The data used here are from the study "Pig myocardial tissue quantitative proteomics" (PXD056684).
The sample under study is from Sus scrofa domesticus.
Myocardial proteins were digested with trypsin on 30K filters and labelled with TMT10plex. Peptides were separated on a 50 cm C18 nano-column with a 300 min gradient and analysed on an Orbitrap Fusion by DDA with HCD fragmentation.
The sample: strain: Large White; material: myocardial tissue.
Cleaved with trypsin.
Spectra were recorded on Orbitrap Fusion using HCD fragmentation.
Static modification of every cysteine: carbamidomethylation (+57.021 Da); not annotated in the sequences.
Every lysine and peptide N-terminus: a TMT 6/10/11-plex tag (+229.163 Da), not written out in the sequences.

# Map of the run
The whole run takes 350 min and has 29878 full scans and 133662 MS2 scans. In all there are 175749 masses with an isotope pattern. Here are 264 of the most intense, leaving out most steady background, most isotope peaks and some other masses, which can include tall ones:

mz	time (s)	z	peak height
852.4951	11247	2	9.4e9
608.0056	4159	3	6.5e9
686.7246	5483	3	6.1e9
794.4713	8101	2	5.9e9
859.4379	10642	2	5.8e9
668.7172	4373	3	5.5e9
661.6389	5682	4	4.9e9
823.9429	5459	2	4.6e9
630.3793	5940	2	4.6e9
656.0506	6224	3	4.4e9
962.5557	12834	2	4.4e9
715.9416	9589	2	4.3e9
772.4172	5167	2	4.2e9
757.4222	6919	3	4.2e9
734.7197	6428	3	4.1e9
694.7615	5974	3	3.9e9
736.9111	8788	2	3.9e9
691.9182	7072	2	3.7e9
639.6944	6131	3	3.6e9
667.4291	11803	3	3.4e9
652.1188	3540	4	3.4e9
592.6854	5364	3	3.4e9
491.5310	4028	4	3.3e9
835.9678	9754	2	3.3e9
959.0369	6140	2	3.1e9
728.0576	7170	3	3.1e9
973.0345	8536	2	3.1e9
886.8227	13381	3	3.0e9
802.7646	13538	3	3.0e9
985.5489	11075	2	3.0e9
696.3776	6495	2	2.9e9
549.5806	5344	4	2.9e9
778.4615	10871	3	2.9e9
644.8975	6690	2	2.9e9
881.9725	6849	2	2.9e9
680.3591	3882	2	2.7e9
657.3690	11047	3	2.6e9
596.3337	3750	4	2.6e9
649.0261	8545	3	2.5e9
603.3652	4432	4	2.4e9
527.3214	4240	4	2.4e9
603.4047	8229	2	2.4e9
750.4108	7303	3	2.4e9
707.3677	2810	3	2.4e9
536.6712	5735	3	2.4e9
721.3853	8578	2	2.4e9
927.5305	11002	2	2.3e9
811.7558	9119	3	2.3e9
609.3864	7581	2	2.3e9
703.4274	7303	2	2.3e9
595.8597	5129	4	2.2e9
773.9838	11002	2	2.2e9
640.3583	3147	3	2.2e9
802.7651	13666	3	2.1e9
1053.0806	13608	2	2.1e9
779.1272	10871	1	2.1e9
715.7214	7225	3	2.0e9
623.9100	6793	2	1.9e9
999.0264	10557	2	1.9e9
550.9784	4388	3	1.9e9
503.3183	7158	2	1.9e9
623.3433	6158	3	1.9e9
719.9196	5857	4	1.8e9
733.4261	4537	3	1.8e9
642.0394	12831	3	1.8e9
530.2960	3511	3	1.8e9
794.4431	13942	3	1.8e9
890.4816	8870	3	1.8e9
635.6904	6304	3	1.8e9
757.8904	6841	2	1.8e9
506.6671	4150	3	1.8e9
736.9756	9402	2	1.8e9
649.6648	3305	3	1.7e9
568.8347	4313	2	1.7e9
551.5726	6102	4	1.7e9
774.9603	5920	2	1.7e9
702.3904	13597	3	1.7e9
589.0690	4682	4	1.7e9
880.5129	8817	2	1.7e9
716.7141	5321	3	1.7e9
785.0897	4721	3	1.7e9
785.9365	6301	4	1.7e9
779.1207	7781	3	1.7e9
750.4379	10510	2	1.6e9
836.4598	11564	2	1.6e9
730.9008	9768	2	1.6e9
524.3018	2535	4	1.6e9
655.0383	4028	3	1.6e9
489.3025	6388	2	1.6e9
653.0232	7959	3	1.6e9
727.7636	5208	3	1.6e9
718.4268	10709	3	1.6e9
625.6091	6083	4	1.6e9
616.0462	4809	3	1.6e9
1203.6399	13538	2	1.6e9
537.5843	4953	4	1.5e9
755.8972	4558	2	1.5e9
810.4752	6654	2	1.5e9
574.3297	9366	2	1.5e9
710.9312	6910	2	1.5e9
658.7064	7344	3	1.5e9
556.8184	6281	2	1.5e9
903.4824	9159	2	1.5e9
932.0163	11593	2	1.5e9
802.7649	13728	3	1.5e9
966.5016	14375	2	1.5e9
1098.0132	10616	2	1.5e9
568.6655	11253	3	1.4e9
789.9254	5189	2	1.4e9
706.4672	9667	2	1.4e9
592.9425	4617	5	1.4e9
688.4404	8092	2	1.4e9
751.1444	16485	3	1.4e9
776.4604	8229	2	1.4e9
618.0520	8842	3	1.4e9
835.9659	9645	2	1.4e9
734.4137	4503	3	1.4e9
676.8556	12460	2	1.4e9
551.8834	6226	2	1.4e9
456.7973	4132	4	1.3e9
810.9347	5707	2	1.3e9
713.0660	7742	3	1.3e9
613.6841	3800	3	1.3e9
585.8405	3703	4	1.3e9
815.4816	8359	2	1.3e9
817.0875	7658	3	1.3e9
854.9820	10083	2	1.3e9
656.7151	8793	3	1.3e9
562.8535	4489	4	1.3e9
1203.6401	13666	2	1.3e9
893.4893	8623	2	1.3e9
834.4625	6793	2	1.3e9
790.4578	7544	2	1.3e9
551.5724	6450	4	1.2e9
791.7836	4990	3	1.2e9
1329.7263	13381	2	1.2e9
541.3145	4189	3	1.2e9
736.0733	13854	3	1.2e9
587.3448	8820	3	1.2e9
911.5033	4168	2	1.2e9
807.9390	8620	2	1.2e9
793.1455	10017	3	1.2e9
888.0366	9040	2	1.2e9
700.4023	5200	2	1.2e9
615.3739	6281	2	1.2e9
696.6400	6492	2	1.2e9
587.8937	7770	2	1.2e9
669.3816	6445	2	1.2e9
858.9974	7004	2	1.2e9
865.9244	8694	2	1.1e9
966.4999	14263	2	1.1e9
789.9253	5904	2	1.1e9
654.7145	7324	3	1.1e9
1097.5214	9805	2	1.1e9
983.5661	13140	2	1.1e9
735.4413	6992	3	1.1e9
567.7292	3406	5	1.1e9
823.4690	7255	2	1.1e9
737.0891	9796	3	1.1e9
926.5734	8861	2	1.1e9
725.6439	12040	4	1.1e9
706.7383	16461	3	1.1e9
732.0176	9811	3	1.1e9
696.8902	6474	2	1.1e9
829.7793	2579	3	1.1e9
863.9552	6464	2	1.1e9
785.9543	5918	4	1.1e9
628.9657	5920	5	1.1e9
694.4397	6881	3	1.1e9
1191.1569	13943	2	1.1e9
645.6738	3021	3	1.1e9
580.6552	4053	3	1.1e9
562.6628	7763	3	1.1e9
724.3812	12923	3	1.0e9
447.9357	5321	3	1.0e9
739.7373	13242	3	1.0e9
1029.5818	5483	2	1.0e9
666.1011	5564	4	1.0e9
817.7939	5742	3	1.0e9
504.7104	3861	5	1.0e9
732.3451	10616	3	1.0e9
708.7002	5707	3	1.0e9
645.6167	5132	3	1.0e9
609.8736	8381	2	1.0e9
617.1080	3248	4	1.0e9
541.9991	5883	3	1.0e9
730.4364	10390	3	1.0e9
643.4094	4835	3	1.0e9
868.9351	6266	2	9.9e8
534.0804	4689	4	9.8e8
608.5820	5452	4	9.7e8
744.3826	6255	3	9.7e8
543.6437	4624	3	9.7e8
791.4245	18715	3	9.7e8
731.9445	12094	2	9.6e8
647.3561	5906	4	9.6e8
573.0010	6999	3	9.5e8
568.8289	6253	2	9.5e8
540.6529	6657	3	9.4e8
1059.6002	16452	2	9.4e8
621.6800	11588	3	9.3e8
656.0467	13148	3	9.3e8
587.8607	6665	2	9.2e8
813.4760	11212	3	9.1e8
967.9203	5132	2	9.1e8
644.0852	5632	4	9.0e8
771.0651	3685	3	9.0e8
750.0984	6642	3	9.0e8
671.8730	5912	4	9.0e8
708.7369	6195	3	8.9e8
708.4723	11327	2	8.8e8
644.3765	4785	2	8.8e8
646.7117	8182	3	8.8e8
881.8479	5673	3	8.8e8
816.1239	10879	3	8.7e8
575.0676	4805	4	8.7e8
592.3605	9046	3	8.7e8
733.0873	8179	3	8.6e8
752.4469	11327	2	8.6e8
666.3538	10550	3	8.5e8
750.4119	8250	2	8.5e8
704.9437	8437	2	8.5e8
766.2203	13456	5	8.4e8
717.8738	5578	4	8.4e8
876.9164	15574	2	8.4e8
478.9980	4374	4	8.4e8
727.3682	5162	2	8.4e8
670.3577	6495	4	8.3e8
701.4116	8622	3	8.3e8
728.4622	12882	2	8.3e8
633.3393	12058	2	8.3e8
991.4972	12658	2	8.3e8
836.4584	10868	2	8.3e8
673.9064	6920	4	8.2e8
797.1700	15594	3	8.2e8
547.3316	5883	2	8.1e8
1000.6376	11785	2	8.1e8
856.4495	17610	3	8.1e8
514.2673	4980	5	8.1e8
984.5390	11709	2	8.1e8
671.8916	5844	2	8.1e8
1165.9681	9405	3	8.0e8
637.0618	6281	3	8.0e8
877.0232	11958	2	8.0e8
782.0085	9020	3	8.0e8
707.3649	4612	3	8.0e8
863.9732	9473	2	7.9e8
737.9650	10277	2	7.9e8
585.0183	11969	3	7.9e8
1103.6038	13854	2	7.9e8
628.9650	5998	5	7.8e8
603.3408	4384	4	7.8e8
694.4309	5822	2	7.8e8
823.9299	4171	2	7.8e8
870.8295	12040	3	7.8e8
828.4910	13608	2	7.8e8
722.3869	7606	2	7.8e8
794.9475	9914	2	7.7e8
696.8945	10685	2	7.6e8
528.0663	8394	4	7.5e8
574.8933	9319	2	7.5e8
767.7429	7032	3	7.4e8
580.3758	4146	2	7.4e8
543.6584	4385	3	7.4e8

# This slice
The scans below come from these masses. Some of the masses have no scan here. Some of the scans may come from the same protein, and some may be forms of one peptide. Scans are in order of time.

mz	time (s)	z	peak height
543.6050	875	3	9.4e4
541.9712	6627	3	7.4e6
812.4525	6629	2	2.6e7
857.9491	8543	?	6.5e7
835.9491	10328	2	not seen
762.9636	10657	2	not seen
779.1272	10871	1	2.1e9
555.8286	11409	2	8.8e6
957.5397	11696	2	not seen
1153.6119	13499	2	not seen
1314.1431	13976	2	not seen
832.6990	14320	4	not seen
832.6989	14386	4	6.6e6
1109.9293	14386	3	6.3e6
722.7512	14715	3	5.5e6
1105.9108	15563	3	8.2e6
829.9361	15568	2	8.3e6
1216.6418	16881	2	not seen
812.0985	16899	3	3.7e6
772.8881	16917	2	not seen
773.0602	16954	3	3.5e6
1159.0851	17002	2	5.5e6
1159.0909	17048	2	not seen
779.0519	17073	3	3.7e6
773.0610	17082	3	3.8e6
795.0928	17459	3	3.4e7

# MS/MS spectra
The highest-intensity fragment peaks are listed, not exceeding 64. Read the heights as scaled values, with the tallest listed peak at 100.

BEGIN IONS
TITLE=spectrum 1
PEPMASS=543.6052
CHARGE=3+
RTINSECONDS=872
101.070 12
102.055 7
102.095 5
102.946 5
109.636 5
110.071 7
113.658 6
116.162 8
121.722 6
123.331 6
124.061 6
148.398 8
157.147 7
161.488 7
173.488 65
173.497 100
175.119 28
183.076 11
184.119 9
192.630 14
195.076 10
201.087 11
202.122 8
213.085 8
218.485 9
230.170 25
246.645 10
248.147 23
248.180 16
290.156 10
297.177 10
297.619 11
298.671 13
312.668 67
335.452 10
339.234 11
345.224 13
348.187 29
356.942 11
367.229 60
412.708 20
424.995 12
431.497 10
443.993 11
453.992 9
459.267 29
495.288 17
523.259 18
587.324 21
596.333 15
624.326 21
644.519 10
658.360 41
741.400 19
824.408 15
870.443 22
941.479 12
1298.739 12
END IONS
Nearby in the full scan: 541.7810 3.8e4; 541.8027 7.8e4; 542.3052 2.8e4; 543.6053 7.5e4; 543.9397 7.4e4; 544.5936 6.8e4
Matched peaks: y1 = 175.119 | y3 = 345.224 | y4 = 459.267 | y5 = 587.324 | y6 = 658.360 | b1 = 367.229 | b1++ = 184.119 | b2 = 495.288 | b2++ = 248.147 | b3 = 624.326 | b3++ = 312.668 | b4++ = 348.187 | b5 = 824.408 | b5++ = 412.708 | y7-CH4SO = 741.400 | y8-CH4SO = 870.443 | y9-CH4SO = 941.479 | a1 = 339.234 | a3 = 596.333 | int. EA-H2O = 183.076 | int. EA = 201.087 | immonium Q = 101.070 | immonium E = 102.055 | immonium H = 110.071 | whole tag = 230.170
Best candidate: HQEAEM(ox)AQNAVR
How sure: 99%

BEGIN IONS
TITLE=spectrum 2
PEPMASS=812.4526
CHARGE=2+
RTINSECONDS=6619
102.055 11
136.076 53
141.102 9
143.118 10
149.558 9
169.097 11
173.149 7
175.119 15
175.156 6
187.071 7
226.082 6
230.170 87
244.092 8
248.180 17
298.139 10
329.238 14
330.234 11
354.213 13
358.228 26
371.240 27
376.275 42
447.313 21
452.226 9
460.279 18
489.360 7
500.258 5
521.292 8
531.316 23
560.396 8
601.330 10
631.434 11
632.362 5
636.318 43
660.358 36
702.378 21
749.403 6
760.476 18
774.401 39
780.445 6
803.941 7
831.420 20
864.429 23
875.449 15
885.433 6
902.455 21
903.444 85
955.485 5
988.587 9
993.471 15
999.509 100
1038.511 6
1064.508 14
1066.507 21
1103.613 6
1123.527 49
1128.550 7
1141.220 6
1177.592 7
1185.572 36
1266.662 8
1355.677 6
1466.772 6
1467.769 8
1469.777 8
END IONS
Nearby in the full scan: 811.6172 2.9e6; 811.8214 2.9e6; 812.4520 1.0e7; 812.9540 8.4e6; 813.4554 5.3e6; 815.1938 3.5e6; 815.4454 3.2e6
Matched peaks: y1 = 376.275 | y2 = 447.313 | y3 = 560.396 | y4 = 631.434 | y5 = 760.476 | y7 = 988.587 | y8 = 1103.613 | b1 = 358.228 | b2 = 521.292 | b3 = 636.318 | b4 = 749.403 | b5 = 864.429 | b6 = 993.471 | b7 = 1064.508 | b8 = 1177.592 | a1 = 330.234 | precursor-NH3++ = 803.941 | immonium E = 102.055 | immonium Y = 136.076 | whole tag = 230.170
Best candidate: QYDIDEALAK
How sure: 99%

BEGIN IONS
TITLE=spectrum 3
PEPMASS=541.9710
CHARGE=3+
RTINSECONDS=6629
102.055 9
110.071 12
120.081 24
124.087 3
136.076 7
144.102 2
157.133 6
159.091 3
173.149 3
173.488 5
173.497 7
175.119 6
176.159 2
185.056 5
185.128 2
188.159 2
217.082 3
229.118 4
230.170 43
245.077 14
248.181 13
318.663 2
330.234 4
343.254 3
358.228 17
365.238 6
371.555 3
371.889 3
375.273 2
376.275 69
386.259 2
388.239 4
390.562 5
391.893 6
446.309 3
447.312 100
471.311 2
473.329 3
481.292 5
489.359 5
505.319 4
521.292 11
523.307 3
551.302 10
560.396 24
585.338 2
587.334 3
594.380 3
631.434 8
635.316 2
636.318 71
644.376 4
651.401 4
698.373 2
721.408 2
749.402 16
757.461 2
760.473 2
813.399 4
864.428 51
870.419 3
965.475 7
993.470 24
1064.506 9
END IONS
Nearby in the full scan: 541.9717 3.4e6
The same neutral mass as scan 2, in a different charge state and at about the same time. Shared peaks include that scan's b5, b6, b7, y1, y2, y3, y4 and y5.
Matched peaks: y1 = 376.275 | y2 = 447.312 | y3 = 560.396 | y4 = 631.434 | y5 = 760.473 | b1 = 358.228 | b2 = 521.292 | b3 = 636.318 | b4 = 749.402 | b5 = 864.428 | b6 = 993.470 | b7 = 1064.506 | a1 = 330.234 | a4 = 721.408 | a6 = 965.475 | int. AL-CO = 157.133 | int. AL = 185.128 | int. DE-CO = 217.082 | int. DI = 229.118 | int. DE = 245.077 | immonium E = 102.055 | immonium Y = 136.076 | whole tag = 230.170
Best candidate: QYDIDEALAK
How sure: 99%

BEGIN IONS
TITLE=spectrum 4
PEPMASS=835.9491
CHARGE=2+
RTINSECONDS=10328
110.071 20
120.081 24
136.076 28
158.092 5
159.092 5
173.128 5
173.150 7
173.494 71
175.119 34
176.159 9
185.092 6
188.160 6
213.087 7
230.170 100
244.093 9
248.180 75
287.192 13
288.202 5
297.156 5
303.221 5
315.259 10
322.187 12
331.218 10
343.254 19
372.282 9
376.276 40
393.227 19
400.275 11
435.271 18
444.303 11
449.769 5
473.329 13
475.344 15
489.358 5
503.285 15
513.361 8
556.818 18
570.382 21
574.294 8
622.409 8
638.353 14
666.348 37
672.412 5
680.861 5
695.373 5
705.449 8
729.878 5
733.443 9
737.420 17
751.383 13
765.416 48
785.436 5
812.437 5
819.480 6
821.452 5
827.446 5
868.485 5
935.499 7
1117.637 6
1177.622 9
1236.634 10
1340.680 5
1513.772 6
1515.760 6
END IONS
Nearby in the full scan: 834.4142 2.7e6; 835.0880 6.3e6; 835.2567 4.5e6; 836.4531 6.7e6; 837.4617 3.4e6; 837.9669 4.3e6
Matched peaks: y1 = 175.119 | y2 = 288.202 | y3 = 435.271 | y11 = 1177.622 | y12 = 1340.680 | b1 = 331.218 | b5 = 751.383 | b7 = 935.499 | b10 = 1236.634 | y1-NH3 = 158.092 | a1 = 303.221 | precursor-NH3++ = 827.446 | immonium F = 120.081 | immonium Y = 136.076 | whole tag = 230.170
Best candidate: TYGAELASVDFLR
How sure: 99%

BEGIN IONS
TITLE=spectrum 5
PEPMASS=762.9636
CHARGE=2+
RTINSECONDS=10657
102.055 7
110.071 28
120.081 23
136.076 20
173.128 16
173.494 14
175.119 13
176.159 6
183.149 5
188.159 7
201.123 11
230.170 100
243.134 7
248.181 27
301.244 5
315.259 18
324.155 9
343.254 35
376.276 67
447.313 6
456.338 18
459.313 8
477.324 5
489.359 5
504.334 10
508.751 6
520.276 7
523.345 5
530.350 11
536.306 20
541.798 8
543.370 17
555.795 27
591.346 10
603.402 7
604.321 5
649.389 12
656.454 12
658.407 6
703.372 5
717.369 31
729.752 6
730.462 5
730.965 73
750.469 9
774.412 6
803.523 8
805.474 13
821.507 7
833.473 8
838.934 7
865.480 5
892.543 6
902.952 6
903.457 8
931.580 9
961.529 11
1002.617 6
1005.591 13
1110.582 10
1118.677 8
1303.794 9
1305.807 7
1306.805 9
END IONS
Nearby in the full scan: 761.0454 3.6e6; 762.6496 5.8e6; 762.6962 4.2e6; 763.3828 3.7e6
Matched peaks: y1 = 376.276 | b1 = 343.254 | b2 = 456.338 | b3 = 543.370 | b4 = 656.454 | b5 = 803.523 | b6 = 931.580 | b7 = 1002.617 | y2-CH4SO = 459.313 | y3-CH4SO = 530.350 | y4-CH4SO = 658.407 | y5-CH4SO = 805.474 | y7-CH4SO = 1005.591 | y8-CH4SO = 1118.677 | a1 = 315.259 | precursor-CH4SO++ = 730.965 | immonium F = 120.081 | whole tag = 230.170
Best candidate: LISLFQAM(ox)K
How sure: 99%

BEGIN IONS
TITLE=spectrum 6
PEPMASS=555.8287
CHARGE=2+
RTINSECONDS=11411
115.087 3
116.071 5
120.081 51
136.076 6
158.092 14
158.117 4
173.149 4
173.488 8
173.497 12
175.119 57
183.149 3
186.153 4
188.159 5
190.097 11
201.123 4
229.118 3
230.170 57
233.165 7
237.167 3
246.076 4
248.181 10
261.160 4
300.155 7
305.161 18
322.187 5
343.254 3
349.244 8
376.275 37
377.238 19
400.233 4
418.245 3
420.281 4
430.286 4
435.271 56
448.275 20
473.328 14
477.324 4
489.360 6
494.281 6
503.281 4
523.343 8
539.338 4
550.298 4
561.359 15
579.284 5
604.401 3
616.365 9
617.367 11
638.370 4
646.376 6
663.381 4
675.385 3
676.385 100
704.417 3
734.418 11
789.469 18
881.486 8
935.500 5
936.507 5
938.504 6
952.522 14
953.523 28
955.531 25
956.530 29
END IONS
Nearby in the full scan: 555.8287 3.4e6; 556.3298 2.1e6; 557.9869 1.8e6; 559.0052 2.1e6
Matched peaks: y1 = 175.119 | y2 = 322.187 | y3 = 435.271 | y4 = 550.298 | y5 = 663.381 | y6 = 734.418 | b1 = 377.238 | b2 = 448.275 | b3 = 561.359 | b4 = 676.385 | b5 = 789.469 | y1-NH3 = 158.092 | y2-NH3 = 305.161 | y3-NH3 = 418.245 | a1 = 349.244 | a2 = 420.281 | int. LD-CO = 201.123 | int. LD = 229.118 | int. LF-CO = 233.165 | int. LF = 261.160 | int. ALD = 300.155 | immonium F = 120.081 | whole tag = 230.170
Best candidate: FALDLFR
How sure: 99%

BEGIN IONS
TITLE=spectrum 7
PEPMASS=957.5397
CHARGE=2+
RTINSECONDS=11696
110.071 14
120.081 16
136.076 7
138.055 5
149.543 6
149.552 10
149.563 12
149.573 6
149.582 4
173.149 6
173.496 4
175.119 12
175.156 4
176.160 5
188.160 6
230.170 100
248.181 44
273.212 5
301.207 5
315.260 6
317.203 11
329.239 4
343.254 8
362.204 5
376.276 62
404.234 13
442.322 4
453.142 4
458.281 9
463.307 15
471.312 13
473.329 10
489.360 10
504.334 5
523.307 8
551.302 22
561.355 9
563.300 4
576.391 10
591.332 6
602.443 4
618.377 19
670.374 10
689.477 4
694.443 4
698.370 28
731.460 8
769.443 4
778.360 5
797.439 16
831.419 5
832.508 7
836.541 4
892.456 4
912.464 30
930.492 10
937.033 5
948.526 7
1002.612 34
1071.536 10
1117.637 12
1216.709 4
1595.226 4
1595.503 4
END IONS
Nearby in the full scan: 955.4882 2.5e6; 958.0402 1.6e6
Matched peaks: y1 = 376.276 | y2 = 504.334 | y3 = 561.355 | y4 = 618.377 | y5 = 731.460 | y6 = 832.508 | y8 = 1002.612 | y9 = 1117.637 | y10 = 1216.709 | b1 = 317.203 | b2 = 404.234 | b3 = 551.302 | b4 = 698.370 | b5 = 797.439 | b6 = 912.464 | a3 = 523.307 | a4 = 670.374 | a5 = 769.443 | precursor-H2O++ = 948.526 | immonium F = 120.081 | whole tag = 230.170
Best candidate: SSFFVN(deam)GLTLGGQK
How sure: 99%

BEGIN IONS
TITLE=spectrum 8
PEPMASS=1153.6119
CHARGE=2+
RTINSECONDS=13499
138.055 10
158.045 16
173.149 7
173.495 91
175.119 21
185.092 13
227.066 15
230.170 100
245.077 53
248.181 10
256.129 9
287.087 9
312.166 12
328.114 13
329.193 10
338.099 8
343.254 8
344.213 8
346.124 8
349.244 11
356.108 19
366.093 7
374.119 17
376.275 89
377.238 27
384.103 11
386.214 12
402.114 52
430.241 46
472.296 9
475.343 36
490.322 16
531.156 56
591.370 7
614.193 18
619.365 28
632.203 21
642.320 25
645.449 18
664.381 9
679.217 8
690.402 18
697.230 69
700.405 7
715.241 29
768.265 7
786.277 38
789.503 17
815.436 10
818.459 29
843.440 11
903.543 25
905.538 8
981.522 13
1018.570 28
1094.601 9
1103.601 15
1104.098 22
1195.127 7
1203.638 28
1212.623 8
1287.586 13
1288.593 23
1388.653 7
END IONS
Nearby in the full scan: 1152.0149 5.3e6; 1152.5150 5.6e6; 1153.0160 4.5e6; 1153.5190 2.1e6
Matched peaks: y1 = 175.119 | y3 = 329.193 | y4 = 430.241 | y6 = 642.320 | y12 = 1212.623 | b1 = 377.238 | b2 = 490.322 | b3 = 619.365 | b4 = 690.402 | b5 = 818.459 | b6 = 981.522 | b7 = 1094.601 | y3-NH3 = 312.166 | a1 = 349.244 | a3 = 591.370 | whole tag = 230.170
Best candidate: FLEAQYLTGGLIEPDTPGR
How sure: 99%

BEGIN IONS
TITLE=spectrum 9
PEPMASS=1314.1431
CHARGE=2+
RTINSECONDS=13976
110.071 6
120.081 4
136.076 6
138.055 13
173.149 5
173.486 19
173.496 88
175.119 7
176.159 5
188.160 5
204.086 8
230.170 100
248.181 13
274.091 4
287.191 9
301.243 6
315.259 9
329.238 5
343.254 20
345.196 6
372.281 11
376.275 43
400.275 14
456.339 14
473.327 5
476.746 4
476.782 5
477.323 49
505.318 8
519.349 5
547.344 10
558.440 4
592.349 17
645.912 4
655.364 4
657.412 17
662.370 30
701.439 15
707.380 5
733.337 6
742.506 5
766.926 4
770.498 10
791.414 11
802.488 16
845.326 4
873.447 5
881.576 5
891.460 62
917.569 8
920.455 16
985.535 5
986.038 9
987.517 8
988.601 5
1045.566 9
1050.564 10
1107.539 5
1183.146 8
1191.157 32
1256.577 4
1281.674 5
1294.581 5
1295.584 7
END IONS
Matched peaks: y1 = 376.275 | y2 = 477.323 | y3 = 592.349 | y4 = 707.380 | y6 = 891.460 | y8 = 1107.539 | b1 = 287.191 | b2 = 400.275 | b3 = 547.344 | b4 = 662.370 | b5 = 791.414 | b6 = 920.455 | b9 = 1294.581 | y6-H2O = 873.447 | a2 = 372.281 | a3 = 519.349 | immonium F = 120.081 | whole tag = 230.170 | b9 M+1 = 1295.584
Best candidate: GLFDEEMNEILTDPSDDTK
How sure: 99%

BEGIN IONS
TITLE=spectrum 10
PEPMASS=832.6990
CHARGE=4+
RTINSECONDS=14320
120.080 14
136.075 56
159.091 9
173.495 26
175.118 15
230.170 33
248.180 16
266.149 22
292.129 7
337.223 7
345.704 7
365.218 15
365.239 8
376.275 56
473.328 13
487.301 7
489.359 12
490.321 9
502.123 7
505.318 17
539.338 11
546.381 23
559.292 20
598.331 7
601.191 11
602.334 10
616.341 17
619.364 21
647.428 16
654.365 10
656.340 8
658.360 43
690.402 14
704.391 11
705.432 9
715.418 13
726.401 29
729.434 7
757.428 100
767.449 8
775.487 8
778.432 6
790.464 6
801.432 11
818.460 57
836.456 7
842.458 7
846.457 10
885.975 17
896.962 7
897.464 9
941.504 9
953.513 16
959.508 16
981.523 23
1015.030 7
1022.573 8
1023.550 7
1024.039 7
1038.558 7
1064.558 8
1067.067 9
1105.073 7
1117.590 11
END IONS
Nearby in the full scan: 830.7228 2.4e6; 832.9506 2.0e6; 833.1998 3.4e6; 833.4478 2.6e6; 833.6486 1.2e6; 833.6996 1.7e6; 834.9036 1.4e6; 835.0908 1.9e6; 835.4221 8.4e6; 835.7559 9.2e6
Compared with scan 8, the neutral mass is about 1021.56 Da heavier. The peaks in common include scan 8's b2, b3, b4, b5, b6 and y1.
Matched peaks: y1 = 175.118 | y4 = 487.301 | y5 = 616.341 | y8 = 941.504 | y13++ = 726.401 | y16++ = 896.962 | y19++ = 1038.558 | y20++ = 1067.067 | y21++ = 1117.590 | b2 = 490.321 | b3 = 619.364 | b4 = 690.402 | b5 = 818.460 | b6 = 981.523 | y5-H2O = 598.331 | y9-NH3 = 1023.550 | b5-NH3 = 801.432 | a5 = 790.464 | immonium F = 120.080 | immonium Y = 136.075 | whole tag = 230.170 | y16++ M+1 = 897.464
Best candidate: FLEAQYLTGGLIEPDTPGRVPLDEALQR
How sure: 99%

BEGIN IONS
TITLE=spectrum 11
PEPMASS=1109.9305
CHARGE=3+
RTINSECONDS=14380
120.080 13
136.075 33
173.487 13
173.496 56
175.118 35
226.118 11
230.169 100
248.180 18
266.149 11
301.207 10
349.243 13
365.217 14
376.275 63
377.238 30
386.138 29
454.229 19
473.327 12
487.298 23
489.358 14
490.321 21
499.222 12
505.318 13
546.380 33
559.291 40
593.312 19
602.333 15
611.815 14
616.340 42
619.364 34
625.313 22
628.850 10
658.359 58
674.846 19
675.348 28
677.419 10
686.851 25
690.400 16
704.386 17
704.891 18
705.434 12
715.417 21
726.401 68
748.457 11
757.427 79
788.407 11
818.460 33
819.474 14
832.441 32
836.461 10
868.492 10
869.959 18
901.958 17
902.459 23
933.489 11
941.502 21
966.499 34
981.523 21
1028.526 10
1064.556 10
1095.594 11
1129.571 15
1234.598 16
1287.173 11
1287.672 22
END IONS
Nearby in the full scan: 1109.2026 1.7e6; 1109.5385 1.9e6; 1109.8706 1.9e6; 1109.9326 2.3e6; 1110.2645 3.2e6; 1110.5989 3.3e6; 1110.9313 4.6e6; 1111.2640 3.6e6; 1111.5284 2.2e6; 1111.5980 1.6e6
The same neutral mass as scan 10, in a different charge state. Shared peaks include scan 10's b4, b5, b6, y1, y4, y5, y8 and y13++.
Matched peaks: y1 = 175.118 | y4 = 487.298 | y5 = 616.340 | y8 = 941.502 | y13++ = 726.401 | y15++ = 832.441 | b1 = 377.238 | b2 = 490.321 | b3 = 619.364 | b4 = 690.400 | b5 = 818.460 | b6 = 981.523 | a1 = 349.243 | immonium F = 120.080 | immonium Y = 136.075 | whole tag = 230.169
Best candidate: FLEAQYLTGGLIEPDTPGRVPLDEALQR
How sure: 90%

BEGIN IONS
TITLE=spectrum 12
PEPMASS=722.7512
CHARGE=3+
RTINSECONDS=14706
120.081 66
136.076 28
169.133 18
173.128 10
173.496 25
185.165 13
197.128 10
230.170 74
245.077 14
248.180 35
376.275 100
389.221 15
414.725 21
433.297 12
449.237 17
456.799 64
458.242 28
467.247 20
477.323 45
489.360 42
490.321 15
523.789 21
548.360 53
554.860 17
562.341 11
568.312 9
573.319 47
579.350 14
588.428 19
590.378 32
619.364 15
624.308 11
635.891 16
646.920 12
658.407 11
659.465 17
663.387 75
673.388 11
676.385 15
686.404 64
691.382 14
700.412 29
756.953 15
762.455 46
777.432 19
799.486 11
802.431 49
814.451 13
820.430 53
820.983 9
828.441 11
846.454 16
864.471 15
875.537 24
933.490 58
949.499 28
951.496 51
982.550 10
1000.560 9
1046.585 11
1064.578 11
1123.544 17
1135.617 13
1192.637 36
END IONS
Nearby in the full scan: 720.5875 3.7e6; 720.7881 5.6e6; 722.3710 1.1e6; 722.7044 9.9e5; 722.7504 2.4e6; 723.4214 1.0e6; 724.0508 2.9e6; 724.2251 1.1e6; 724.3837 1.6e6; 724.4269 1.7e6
Matched peaks: y1 = 376.275 | y2 = 477.323 | y3 = 548.360 | y4 = 663.387 | y5 = 762.455 | y6 = 875.537 | b2 = 490.321 | b3 = 619.364 | b4 = 676.385 | b5 = 777.432 | b6 = 864.471 | b7 = 951.496 | b8 = 1064.578 | b9 = 1135.617 | b10 = 1192.637 | y12-H2O++ = 686.404 | b6-H2O = 846.454 | b7-H2O = 933.490 | immonium F = 120.081 | whole tag = 230.170
Best candidate: FLEGTSSIAGVLVDATK
How sure: 99%

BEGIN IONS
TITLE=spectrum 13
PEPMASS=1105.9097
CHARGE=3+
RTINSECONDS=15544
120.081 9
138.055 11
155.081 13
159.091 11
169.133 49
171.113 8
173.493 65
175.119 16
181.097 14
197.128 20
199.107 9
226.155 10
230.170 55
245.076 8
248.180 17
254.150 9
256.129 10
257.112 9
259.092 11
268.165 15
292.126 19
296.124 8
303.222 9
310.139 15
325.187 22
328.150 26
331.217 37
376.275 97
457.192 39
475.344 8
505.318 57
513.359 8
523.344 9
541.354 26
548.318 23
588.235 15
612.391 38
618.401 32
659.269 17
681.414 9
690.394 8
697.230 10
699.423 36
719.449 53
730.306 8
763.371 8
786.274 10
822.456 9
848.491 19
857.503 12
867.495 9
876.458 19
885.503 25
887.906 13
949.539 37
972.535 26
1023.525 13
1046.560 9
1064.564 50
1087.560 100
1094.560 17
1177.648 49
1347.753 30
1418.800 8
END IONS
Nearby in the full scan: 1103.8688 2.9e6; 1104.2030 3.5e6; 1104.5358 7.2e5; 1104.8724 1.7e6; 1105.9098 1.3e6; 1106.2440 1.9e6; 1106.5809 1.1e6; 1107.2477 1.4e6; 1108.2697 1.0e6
Matched peaks: y1 = 376.275 | y2 = 505.318 | y3 = 618.401 | y4 = 719.449 | y5 = 848.491 | y6 = 949.539 | y7 = 1064.564 | y8 = 1177.648 | y10 = 1347.753 | y11 = 1418.800 | b1 = 331.217 | b3 = 541.354 | b4 = 612.391 | b5 = 699.423 | b6 = 885.503 | b7 = 972.535 | b8 = 1087.560 | y7-H2O = 1046.560 | b3-H2O = 523.344 | b5-H2O = 681.414 | b6-H2O = 867.495 | a1 = 303.222 | a3 = 513.359 | a6 = 857.503 | int. GP = 155.081 | int. PV-CO = 169.133 | int. VA = 171.113 | int. PT-H2O = 181.097 | int. PV = 197.128 | int. PT = 199.107 | int. GPV = 254.150 | int. TGP = 256.129 | int. EE = 259.092 | int. PVA = 268.165 | int. PTE-H2O = 310.139 | int. GPVA = 325.187 | int. PTE = 328.150 | int. PTEE = 457.192 | immonium W = 159.091 | whole tag = 230.170
Best candidate: TPLASWSDPTEETGPVAGILDTETLEK
How sure: 99%

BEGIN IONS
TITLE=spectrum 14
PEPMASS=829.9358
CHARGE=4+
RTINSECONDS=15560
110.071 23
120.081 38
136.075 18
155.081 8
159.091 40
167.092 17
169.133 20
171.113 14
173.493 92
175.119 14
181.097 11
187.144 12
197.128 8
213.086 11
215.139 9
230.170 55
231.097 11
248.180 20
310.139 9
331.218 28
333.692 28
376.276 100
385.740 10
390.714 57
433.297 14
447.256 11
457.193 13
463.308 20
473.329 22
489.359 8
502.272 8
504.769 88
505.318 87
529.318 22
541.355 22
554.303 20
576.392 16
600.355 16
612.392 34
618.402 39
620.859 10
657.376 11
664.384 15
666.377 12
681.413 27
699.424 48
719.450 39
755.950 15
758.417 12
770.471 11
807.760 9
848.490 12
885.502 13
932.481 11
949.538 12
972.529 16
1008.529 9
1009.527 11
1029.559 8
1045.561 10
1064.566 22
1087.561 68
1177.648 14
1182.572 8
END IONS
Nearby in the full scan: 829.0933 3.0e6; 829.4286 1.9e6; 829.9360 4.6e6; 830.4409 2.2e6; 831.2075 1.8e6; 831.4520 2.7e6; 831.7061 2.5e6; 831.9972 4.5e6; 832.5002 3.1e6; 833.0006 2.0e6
Matched peaks: y1 = 376.276 | y2 = 505.318 | y3 = 618.402 | y4 = 719.450 | y5 = 848.490 | y6 = 949.538 | y7 = 1064.566 | y8 = 1177.648 | b1 = 331.218 | b3 = 541.355 | b4 = 612.392 | b5 = 699.424 | b6 = 885.502 | b7 = 972.529 | b8 = 1087.561 | b5-H2O = 681.413 | int. GP = 155.081 | int. PV-CO = 169.133 | int. VA = 171.113 | int. TL-CO = 187.144 | int. PV = 197.128 | int. DP = 213.086 | int. TL = 215.139 | int. TE = 231.097 | int. PTEE = 457.193 | immonium W = 159.091 | whole tag = 230.170
Best candidate: TPLASWSDPTEETGPVAGILDTETLEK isolated at M+1
How sure: 99%

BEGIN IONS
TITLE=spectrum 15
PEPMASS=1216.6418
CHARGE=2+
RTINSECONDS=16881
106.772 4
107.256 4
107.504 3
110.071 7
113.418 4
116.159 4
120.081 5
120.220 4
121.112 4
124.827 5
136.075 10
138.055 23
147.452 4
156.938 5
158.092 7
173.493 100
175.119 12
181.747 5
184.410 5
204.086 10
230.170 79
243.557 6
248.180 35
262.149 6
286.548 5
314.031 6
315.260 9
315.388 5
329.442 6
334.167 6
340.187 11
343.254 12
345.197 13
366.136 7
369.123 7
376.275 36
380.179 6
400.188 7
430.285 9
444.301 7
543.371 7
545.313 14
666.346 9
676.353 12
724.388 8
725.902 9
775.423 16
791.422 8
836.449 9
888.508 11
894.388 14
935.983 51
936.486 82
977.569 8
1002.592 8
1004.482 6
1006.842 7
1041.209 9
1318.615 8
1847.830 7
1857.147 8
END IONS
Matched peaks: y1 = 175.119 | y12 = 1318.615 | b1 = 345.197 | b3 = 545.313 | b4 = 676.353 | b5 = 775.423 | b6 = 888.508 | y1-NH3 = 158.092 | y17-NH3++ = 935.983 | a2 = 430.285 | whole tag = 230.170 | y17-NH3++ M+1 = 936.486
Best candidate: DLSMVILLPDSIEDESTGLR
How sure: 90%

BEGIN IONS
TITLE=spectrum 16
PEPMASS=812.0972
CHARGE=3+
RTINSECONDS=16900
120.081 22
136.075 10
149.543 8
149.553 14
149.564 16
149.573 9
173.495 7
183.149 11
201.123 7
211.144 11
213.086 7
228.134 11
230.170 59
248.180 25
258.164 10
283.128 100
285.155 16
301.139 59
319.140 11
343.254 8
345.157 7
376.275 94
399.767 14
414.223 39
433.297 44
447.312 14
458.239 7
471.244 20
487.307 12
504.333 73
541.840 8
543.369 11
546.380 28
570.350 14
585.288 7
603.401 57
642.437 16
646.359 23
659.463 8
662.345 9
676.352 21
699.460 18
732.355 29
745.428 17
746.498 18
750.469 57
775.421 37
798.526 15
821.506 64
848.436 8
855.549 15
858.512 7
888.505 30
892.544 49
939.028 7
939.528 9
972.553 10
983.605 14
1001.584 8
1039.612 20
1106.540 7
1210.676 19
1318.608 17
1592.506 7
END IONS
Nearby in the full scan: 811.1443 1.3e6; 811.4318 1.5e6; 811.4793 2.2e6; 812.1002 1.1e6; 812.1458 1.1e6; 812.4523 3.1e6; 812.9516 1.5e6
Matched peaks: y6 = 662.345 | y10 = 1106.540 | y12 = 1318.608 | b4 = 676.352 | b5 = 775.421 | b6 = 888.505 | b7 = 1001.584 | whole tag = 230.170
Best candidate: DLSMVILLPDSIEDESTGLR isolated at M+2
How sure: 65%
Alternatives: LLAEM(ox)DSQFDSTTGFLGK, 5%

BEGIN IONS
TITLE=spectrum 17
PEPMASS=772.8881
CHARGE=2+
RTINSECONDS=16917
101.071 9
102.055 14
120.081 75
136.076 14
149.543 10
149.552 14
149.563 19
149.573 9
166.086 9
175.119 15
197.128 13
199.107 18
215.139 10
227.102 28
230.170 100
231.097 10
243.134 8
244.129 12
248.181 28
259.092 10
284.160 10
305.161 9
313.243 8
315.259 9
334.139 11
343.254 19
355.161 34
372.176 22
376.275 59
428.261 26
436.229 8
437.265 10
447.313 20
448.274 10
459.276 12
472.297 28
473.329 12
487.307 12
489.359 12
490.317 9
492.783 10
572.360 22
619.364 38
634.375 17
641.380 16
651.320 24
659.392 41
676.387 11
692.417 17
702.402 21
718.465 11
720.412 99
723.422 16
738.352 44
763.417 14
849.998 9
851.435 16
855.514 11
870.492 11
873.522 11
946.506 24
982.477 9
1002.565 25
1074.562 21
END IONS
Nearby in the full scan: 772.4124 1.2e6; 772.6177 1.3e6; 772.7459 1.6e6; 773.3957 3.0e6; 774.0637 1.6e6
Matched peaks: y1 = 175.119 | y4 = 436.229 | y7 = 651.320 | y8 = 738.352 | y9 = 851.435 | y10 = 982.477 | b2 = 448.274 | y2-NH3 = 305.161 | immonium F = 120.081 | whole tag = 230.170
Best candidate: FADMLSGSAGGFR
How sure: 95%

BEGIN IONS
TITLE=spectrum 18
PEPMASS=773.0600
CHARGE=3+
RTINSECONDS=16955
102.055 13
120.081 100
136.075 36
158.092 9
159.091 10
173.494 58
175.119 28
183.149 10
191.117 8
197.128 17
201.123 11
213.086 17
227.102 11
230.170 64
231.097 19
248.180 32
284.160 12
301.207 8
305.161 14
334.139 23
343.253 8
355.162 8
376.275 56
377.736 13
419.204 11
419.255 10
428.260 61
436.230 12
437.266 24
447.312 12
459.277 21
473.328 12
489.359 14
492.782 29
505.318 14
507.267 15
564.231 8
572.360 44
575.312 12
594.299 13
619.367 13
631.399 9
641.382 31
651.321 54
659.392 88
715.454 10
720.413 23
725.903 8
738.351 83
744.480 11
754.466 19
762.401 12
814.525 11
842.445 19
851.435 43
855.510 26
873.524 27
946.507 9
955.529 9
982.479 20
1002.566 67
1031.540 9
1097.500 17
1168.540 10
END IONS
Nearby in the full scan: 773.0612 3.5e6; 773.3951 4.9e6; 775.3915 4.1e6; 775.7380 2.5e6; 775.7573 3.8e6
Compared with scan 17, this peptide measures about 772.40 Da heavier. Recurring here: that scan's y1, y4, y7, y8, y9 and y10.
Matched peaks: y1 = 175.119 | y4 = 436.230 | y5 = 507.267 | y6 = 594.299 | y7 = 651.321 | y8 = 738.351 | y9 = 851.435 | y10 = 982.479 | y11 = 1097.500 | y12 = 1168.540 | b1 = 301.207 | b3 = 459.277 | b4 = 572.360 | b5 = 659.392 | b7 = 873.524 | b8 = 1002.566 | y1-NH3 = 158.092 | y2-NH3 = 305.161 | y4-NH3 = 419.204 | b5-H2O = 641.382 | b6-H2O = 754.466 | b7-H2O = 855.510 | a5 = 631.399 | int. LS = 201.123 | int. TE-H2O = 213.086 | int. TE = 231.097 | int. FAD = 334.139 | immonium E = 102.055 | immonium F = 120.081 | whole tag = 230.170
Best candidate: AGTLSITEFADMLSGSAGGFR
How sure: 99%

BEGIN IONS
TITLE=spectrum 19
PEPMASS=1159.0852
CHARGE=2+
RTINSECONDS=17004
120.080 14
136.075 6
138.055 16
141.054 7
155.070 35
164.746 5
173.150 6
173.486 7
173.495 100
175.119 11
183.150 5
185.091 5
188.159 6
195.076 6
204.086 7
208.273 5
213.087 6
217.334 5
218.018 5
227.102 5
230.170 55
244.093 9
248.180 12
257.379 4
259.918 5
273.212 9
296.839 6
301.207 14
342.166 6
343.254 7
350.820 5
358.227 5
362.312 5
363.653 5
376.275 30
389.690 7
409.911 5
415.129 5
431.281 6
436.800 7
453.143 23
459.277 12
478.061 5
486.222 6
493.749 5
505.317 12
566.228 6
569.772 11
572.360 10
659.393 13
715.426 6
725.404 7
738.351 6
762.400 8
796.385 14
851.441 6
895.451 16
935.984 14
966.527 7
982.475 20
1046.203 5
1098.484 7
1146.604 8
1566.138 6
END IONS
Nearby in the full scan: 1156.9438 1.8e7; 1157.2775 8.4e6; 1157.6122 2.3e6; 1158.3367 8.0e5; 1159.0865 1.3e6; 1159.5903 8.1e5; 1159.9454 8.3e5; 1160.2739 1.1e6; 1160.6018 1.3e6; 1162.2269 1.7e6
The same neutral mass as scan 18, in a different charge state. Recurring here: scan 18's b1, b3, b4, b5, y1, y8, y9 and y10.
Matched peaks: y1 = 175.119 | y8 = 738.351 | y9 = 851.441 | y10 = 982.475 | b1 = 301.207 | b2 = 358.227 | b3 = 459.277 | b4 = 572.360 | b5 = 659.393 | a1 = 273.212 | a3 = 431.281 | immonium F = 120.080 | whole tag = 230.170
Best candidate: AGTLSITEFADMLSGSAGGFR
How sure: 90%

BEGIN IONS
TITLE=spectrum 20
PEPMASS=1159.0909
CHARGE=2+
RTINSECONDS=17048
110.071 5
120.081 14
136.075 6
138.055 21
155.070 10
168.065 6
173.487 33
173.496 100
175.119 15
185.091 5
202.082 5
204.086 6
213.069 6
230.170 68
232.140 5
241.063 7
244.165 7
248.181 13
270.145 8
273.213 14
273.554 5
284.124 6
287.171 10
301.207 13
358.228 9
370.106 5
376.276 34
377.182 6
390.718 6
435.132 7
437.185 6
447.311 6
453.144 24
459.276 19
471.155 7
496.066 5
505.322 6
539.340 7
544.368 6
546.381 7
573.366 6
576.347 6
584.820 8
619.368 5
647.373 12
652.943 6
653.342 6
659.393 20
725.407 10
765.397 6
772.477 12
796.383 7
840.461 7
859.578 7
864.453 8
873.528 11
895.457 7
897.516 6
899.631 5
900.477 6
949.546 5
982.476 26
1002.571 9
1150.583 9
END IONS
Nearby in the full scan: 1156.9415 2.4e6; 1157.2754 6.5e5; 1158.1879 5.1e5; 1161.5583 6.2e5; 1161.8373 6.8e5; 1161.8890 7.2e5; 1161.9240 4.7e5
The same neutral mass as scan 18, at another charge, but 2 min later. Shared peaks include scan 18's b1, b3, b5, b7, b8, y1 and y10.
Matched peaks: y1 = 175.119 | y10 = 982.476 | b1 = 301.207 | b2 = 358.228 | b3 = 459.276 | b5 = 659.393 | b6 = 772.477 | b7 = 873.528 | b8 = 1002.571 | a1 = 273.213 | precursor-NH3++ = 1150.583 | immonium F = 120.081 | whole tag = 230.170
Best candidate: AGTLSITEFADMLSGSAGGFR
How sure: 90%

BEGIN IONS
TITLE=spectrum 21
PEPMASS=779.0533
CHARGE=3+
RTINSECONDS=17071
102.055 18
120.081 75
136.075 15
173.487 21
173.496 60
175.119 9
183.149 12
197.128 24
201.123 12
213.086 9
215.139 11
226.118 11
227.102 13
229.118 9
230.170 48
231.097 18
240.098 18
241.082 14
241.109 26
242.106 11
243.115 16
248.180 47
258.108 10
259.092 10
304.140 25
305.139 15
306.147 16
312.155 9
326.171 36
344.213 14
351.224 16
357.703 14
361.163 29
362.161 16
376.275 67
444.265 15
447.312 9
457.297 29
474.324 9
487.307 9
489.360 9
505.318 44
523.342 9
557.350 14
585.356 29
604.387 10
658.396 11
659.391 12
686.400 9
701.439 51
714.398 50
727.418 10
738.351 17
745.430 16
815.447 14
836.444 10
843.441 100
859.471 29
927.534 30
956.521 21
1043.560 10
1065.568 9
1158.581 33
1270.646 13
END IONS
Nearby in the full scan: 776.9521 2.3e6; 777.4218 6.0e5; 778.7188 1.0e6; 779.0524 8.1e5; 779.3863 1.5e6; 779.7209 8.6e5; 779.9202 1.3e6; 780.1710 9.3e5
Matched peaks: y1 = 175.119 | y8 = 738.351 | b5 = 659.391 | y8-NH3++ = 361.163 | immonium E = 102.055 | immonium F = 120.081 | whole tag = 230.170
Best candidate: AGTLSITEFADM(ox)LSGSAGGFR isolated at M+2
How sure: 15%
Alternatives: ARSTSHSEMPAAEDEEK isolated at M+2, 15%; PLTLSGWASGCPSGTLSDSGR, 10%

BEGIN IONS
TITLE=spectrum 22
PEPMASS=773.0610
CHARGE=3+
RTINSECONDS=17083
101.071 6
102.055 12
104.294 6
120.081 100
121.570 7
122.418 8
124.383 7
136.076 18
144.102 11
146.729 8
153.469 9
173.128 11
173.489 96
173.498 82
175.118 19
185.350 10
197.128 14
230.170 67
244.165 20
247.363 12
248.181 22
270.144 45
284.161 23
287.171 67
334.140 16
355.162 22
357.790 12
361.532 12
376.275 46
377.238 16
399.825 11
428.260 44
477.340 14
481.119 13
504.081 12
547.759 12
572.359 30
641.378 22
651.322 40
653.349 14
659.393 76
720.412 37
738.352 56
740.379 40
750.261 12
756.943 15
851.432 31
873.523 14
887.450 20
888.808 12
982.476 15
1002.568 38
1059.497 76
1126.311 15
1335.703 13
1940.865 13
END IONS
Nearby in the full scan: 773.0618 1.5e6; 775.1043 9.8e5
Same precursor as scan 18, but 2 min later. Recurring here: that scan's b5, b7, b8, y1, y7, y8, y9 and y10.
Matched peaks: y1 = 175.118 | y7 = 651.322 | y8 = 738.352 | y9 = 851.432 | y10 = 982.476 | b4 = 572.359 | b5 = 659.393 | b7 = 873.523 | b8 = 1002.568 | b11 = 1335.703 | b5-H2O = 641.378 | int. FAD = 334.140 | immonium E = 102.055 | immonium F = 120.081 | whole tag = 230.170
Best candidate: AGTLSITEFADMLSGSAGGFR
How sure: 90%

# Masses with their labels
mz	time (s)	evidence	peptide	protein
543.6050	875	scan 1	HQEAEM(ox)AQNAVR	CTNNB1
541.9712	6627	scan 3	QYDIDEALAK	Plectin (A0A480MMV1)
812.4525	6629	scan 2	QYDIDEALAK	Plectin (A0A480MMV1)
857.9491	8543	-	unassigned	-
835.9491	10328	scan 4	TYGAELASVDFLR	SERPINB1
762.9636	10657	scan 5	LISLFQAM(ox)K	Plectin (A0A480MMV1)
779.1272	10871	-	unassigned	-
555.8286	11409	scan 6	FALDLFR	SERPINB1
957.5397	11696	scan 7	SSFFVN(deam)GLTLGGQK	PFN1
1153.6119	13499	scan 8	FLEAQYLTGGLIEPDTPGR	Plectin (A0A480MMV1)
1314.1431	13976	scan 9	GLFDEEMNEILTDPSDDTK	Plectin (A0A480MMV1)
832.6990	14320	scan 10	FLEAQYLTGGLIEPDTPGRVPLDEALQR	Plectin (A0A480MMV1)
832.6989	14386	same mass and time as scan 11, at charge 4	FLEAQYLTGGLIEPDTPGRVPLDEALQR	Plectin (A0A480MMV1)
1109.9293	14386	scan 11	FLEAQYLTGGLIEPDTPGRVPLDEALQR	Plectin (A0A480MMV1)
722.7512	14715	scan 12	FLEGTSSIAGVLVDATK	Plectin (A0A480MMV1)
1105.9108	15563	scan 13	TPLASWSDPTEETGPVAGILDTETLEK	Plectin (A0A480MMV1)
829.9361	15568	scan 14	TPLASWSDPTEETGPVAGILDTETLEK isolated at M+1	Plectin (A0A480MMV1)
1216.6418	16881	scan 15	DLSMVILLPDSIEDESTGLR	SERPINB1
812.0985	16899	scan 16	DLSMVILLPDSIEDESTGLR isolated at M+2 (uncertain)	SERPINB1, if the peptide is right
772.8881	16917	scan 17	FADMLSGSAGGFR	Plectin (A0A480MMV1)
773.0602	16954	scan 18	AGTLSITEFADMLSGSAGGFR	Plectin (A0A480MMV1)
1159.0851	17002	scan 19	AGTLSITEFADMLSGSAGGFR	Plectin (A0A480MMV1)
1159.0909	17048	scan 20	AGTLSITEFADMLSGSAGGFR	Plectin (A0A480MMV1)
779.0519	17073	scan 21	AGTLSITEFADM(ox)LSGSAGGFR isolated at M+2 (only a guess)	Plectin (A0A480MMV1), if the peptide is right
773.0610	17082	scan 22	AGTLSITEFADMLSGSAGGFR	Plectin (A0A480MMV1)
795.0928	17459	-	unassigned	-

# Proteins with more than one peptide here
- Scans 2, 3, 5, 8, 9, 10, 11, 12, 13, 14, 17, 18, 19, 20 and 22: 9 peptides of Plectin (A0A480MMV1). These scans cover residues 3939-3955, 4033-4041, 4081-4099, 4213-4222, 4235-4255, 4276-4302 and 4398-4425 of its 4558 residues. Scan 21 may belong here too.
- Scans 4, 6 and 15: 3 peptides of Leukocyte elastase inhibitor (SERPINB1, P80229). These scans cover residues 11-17, 111-123 and 225-244 of its 378 residues. Scan 16 may belong here too.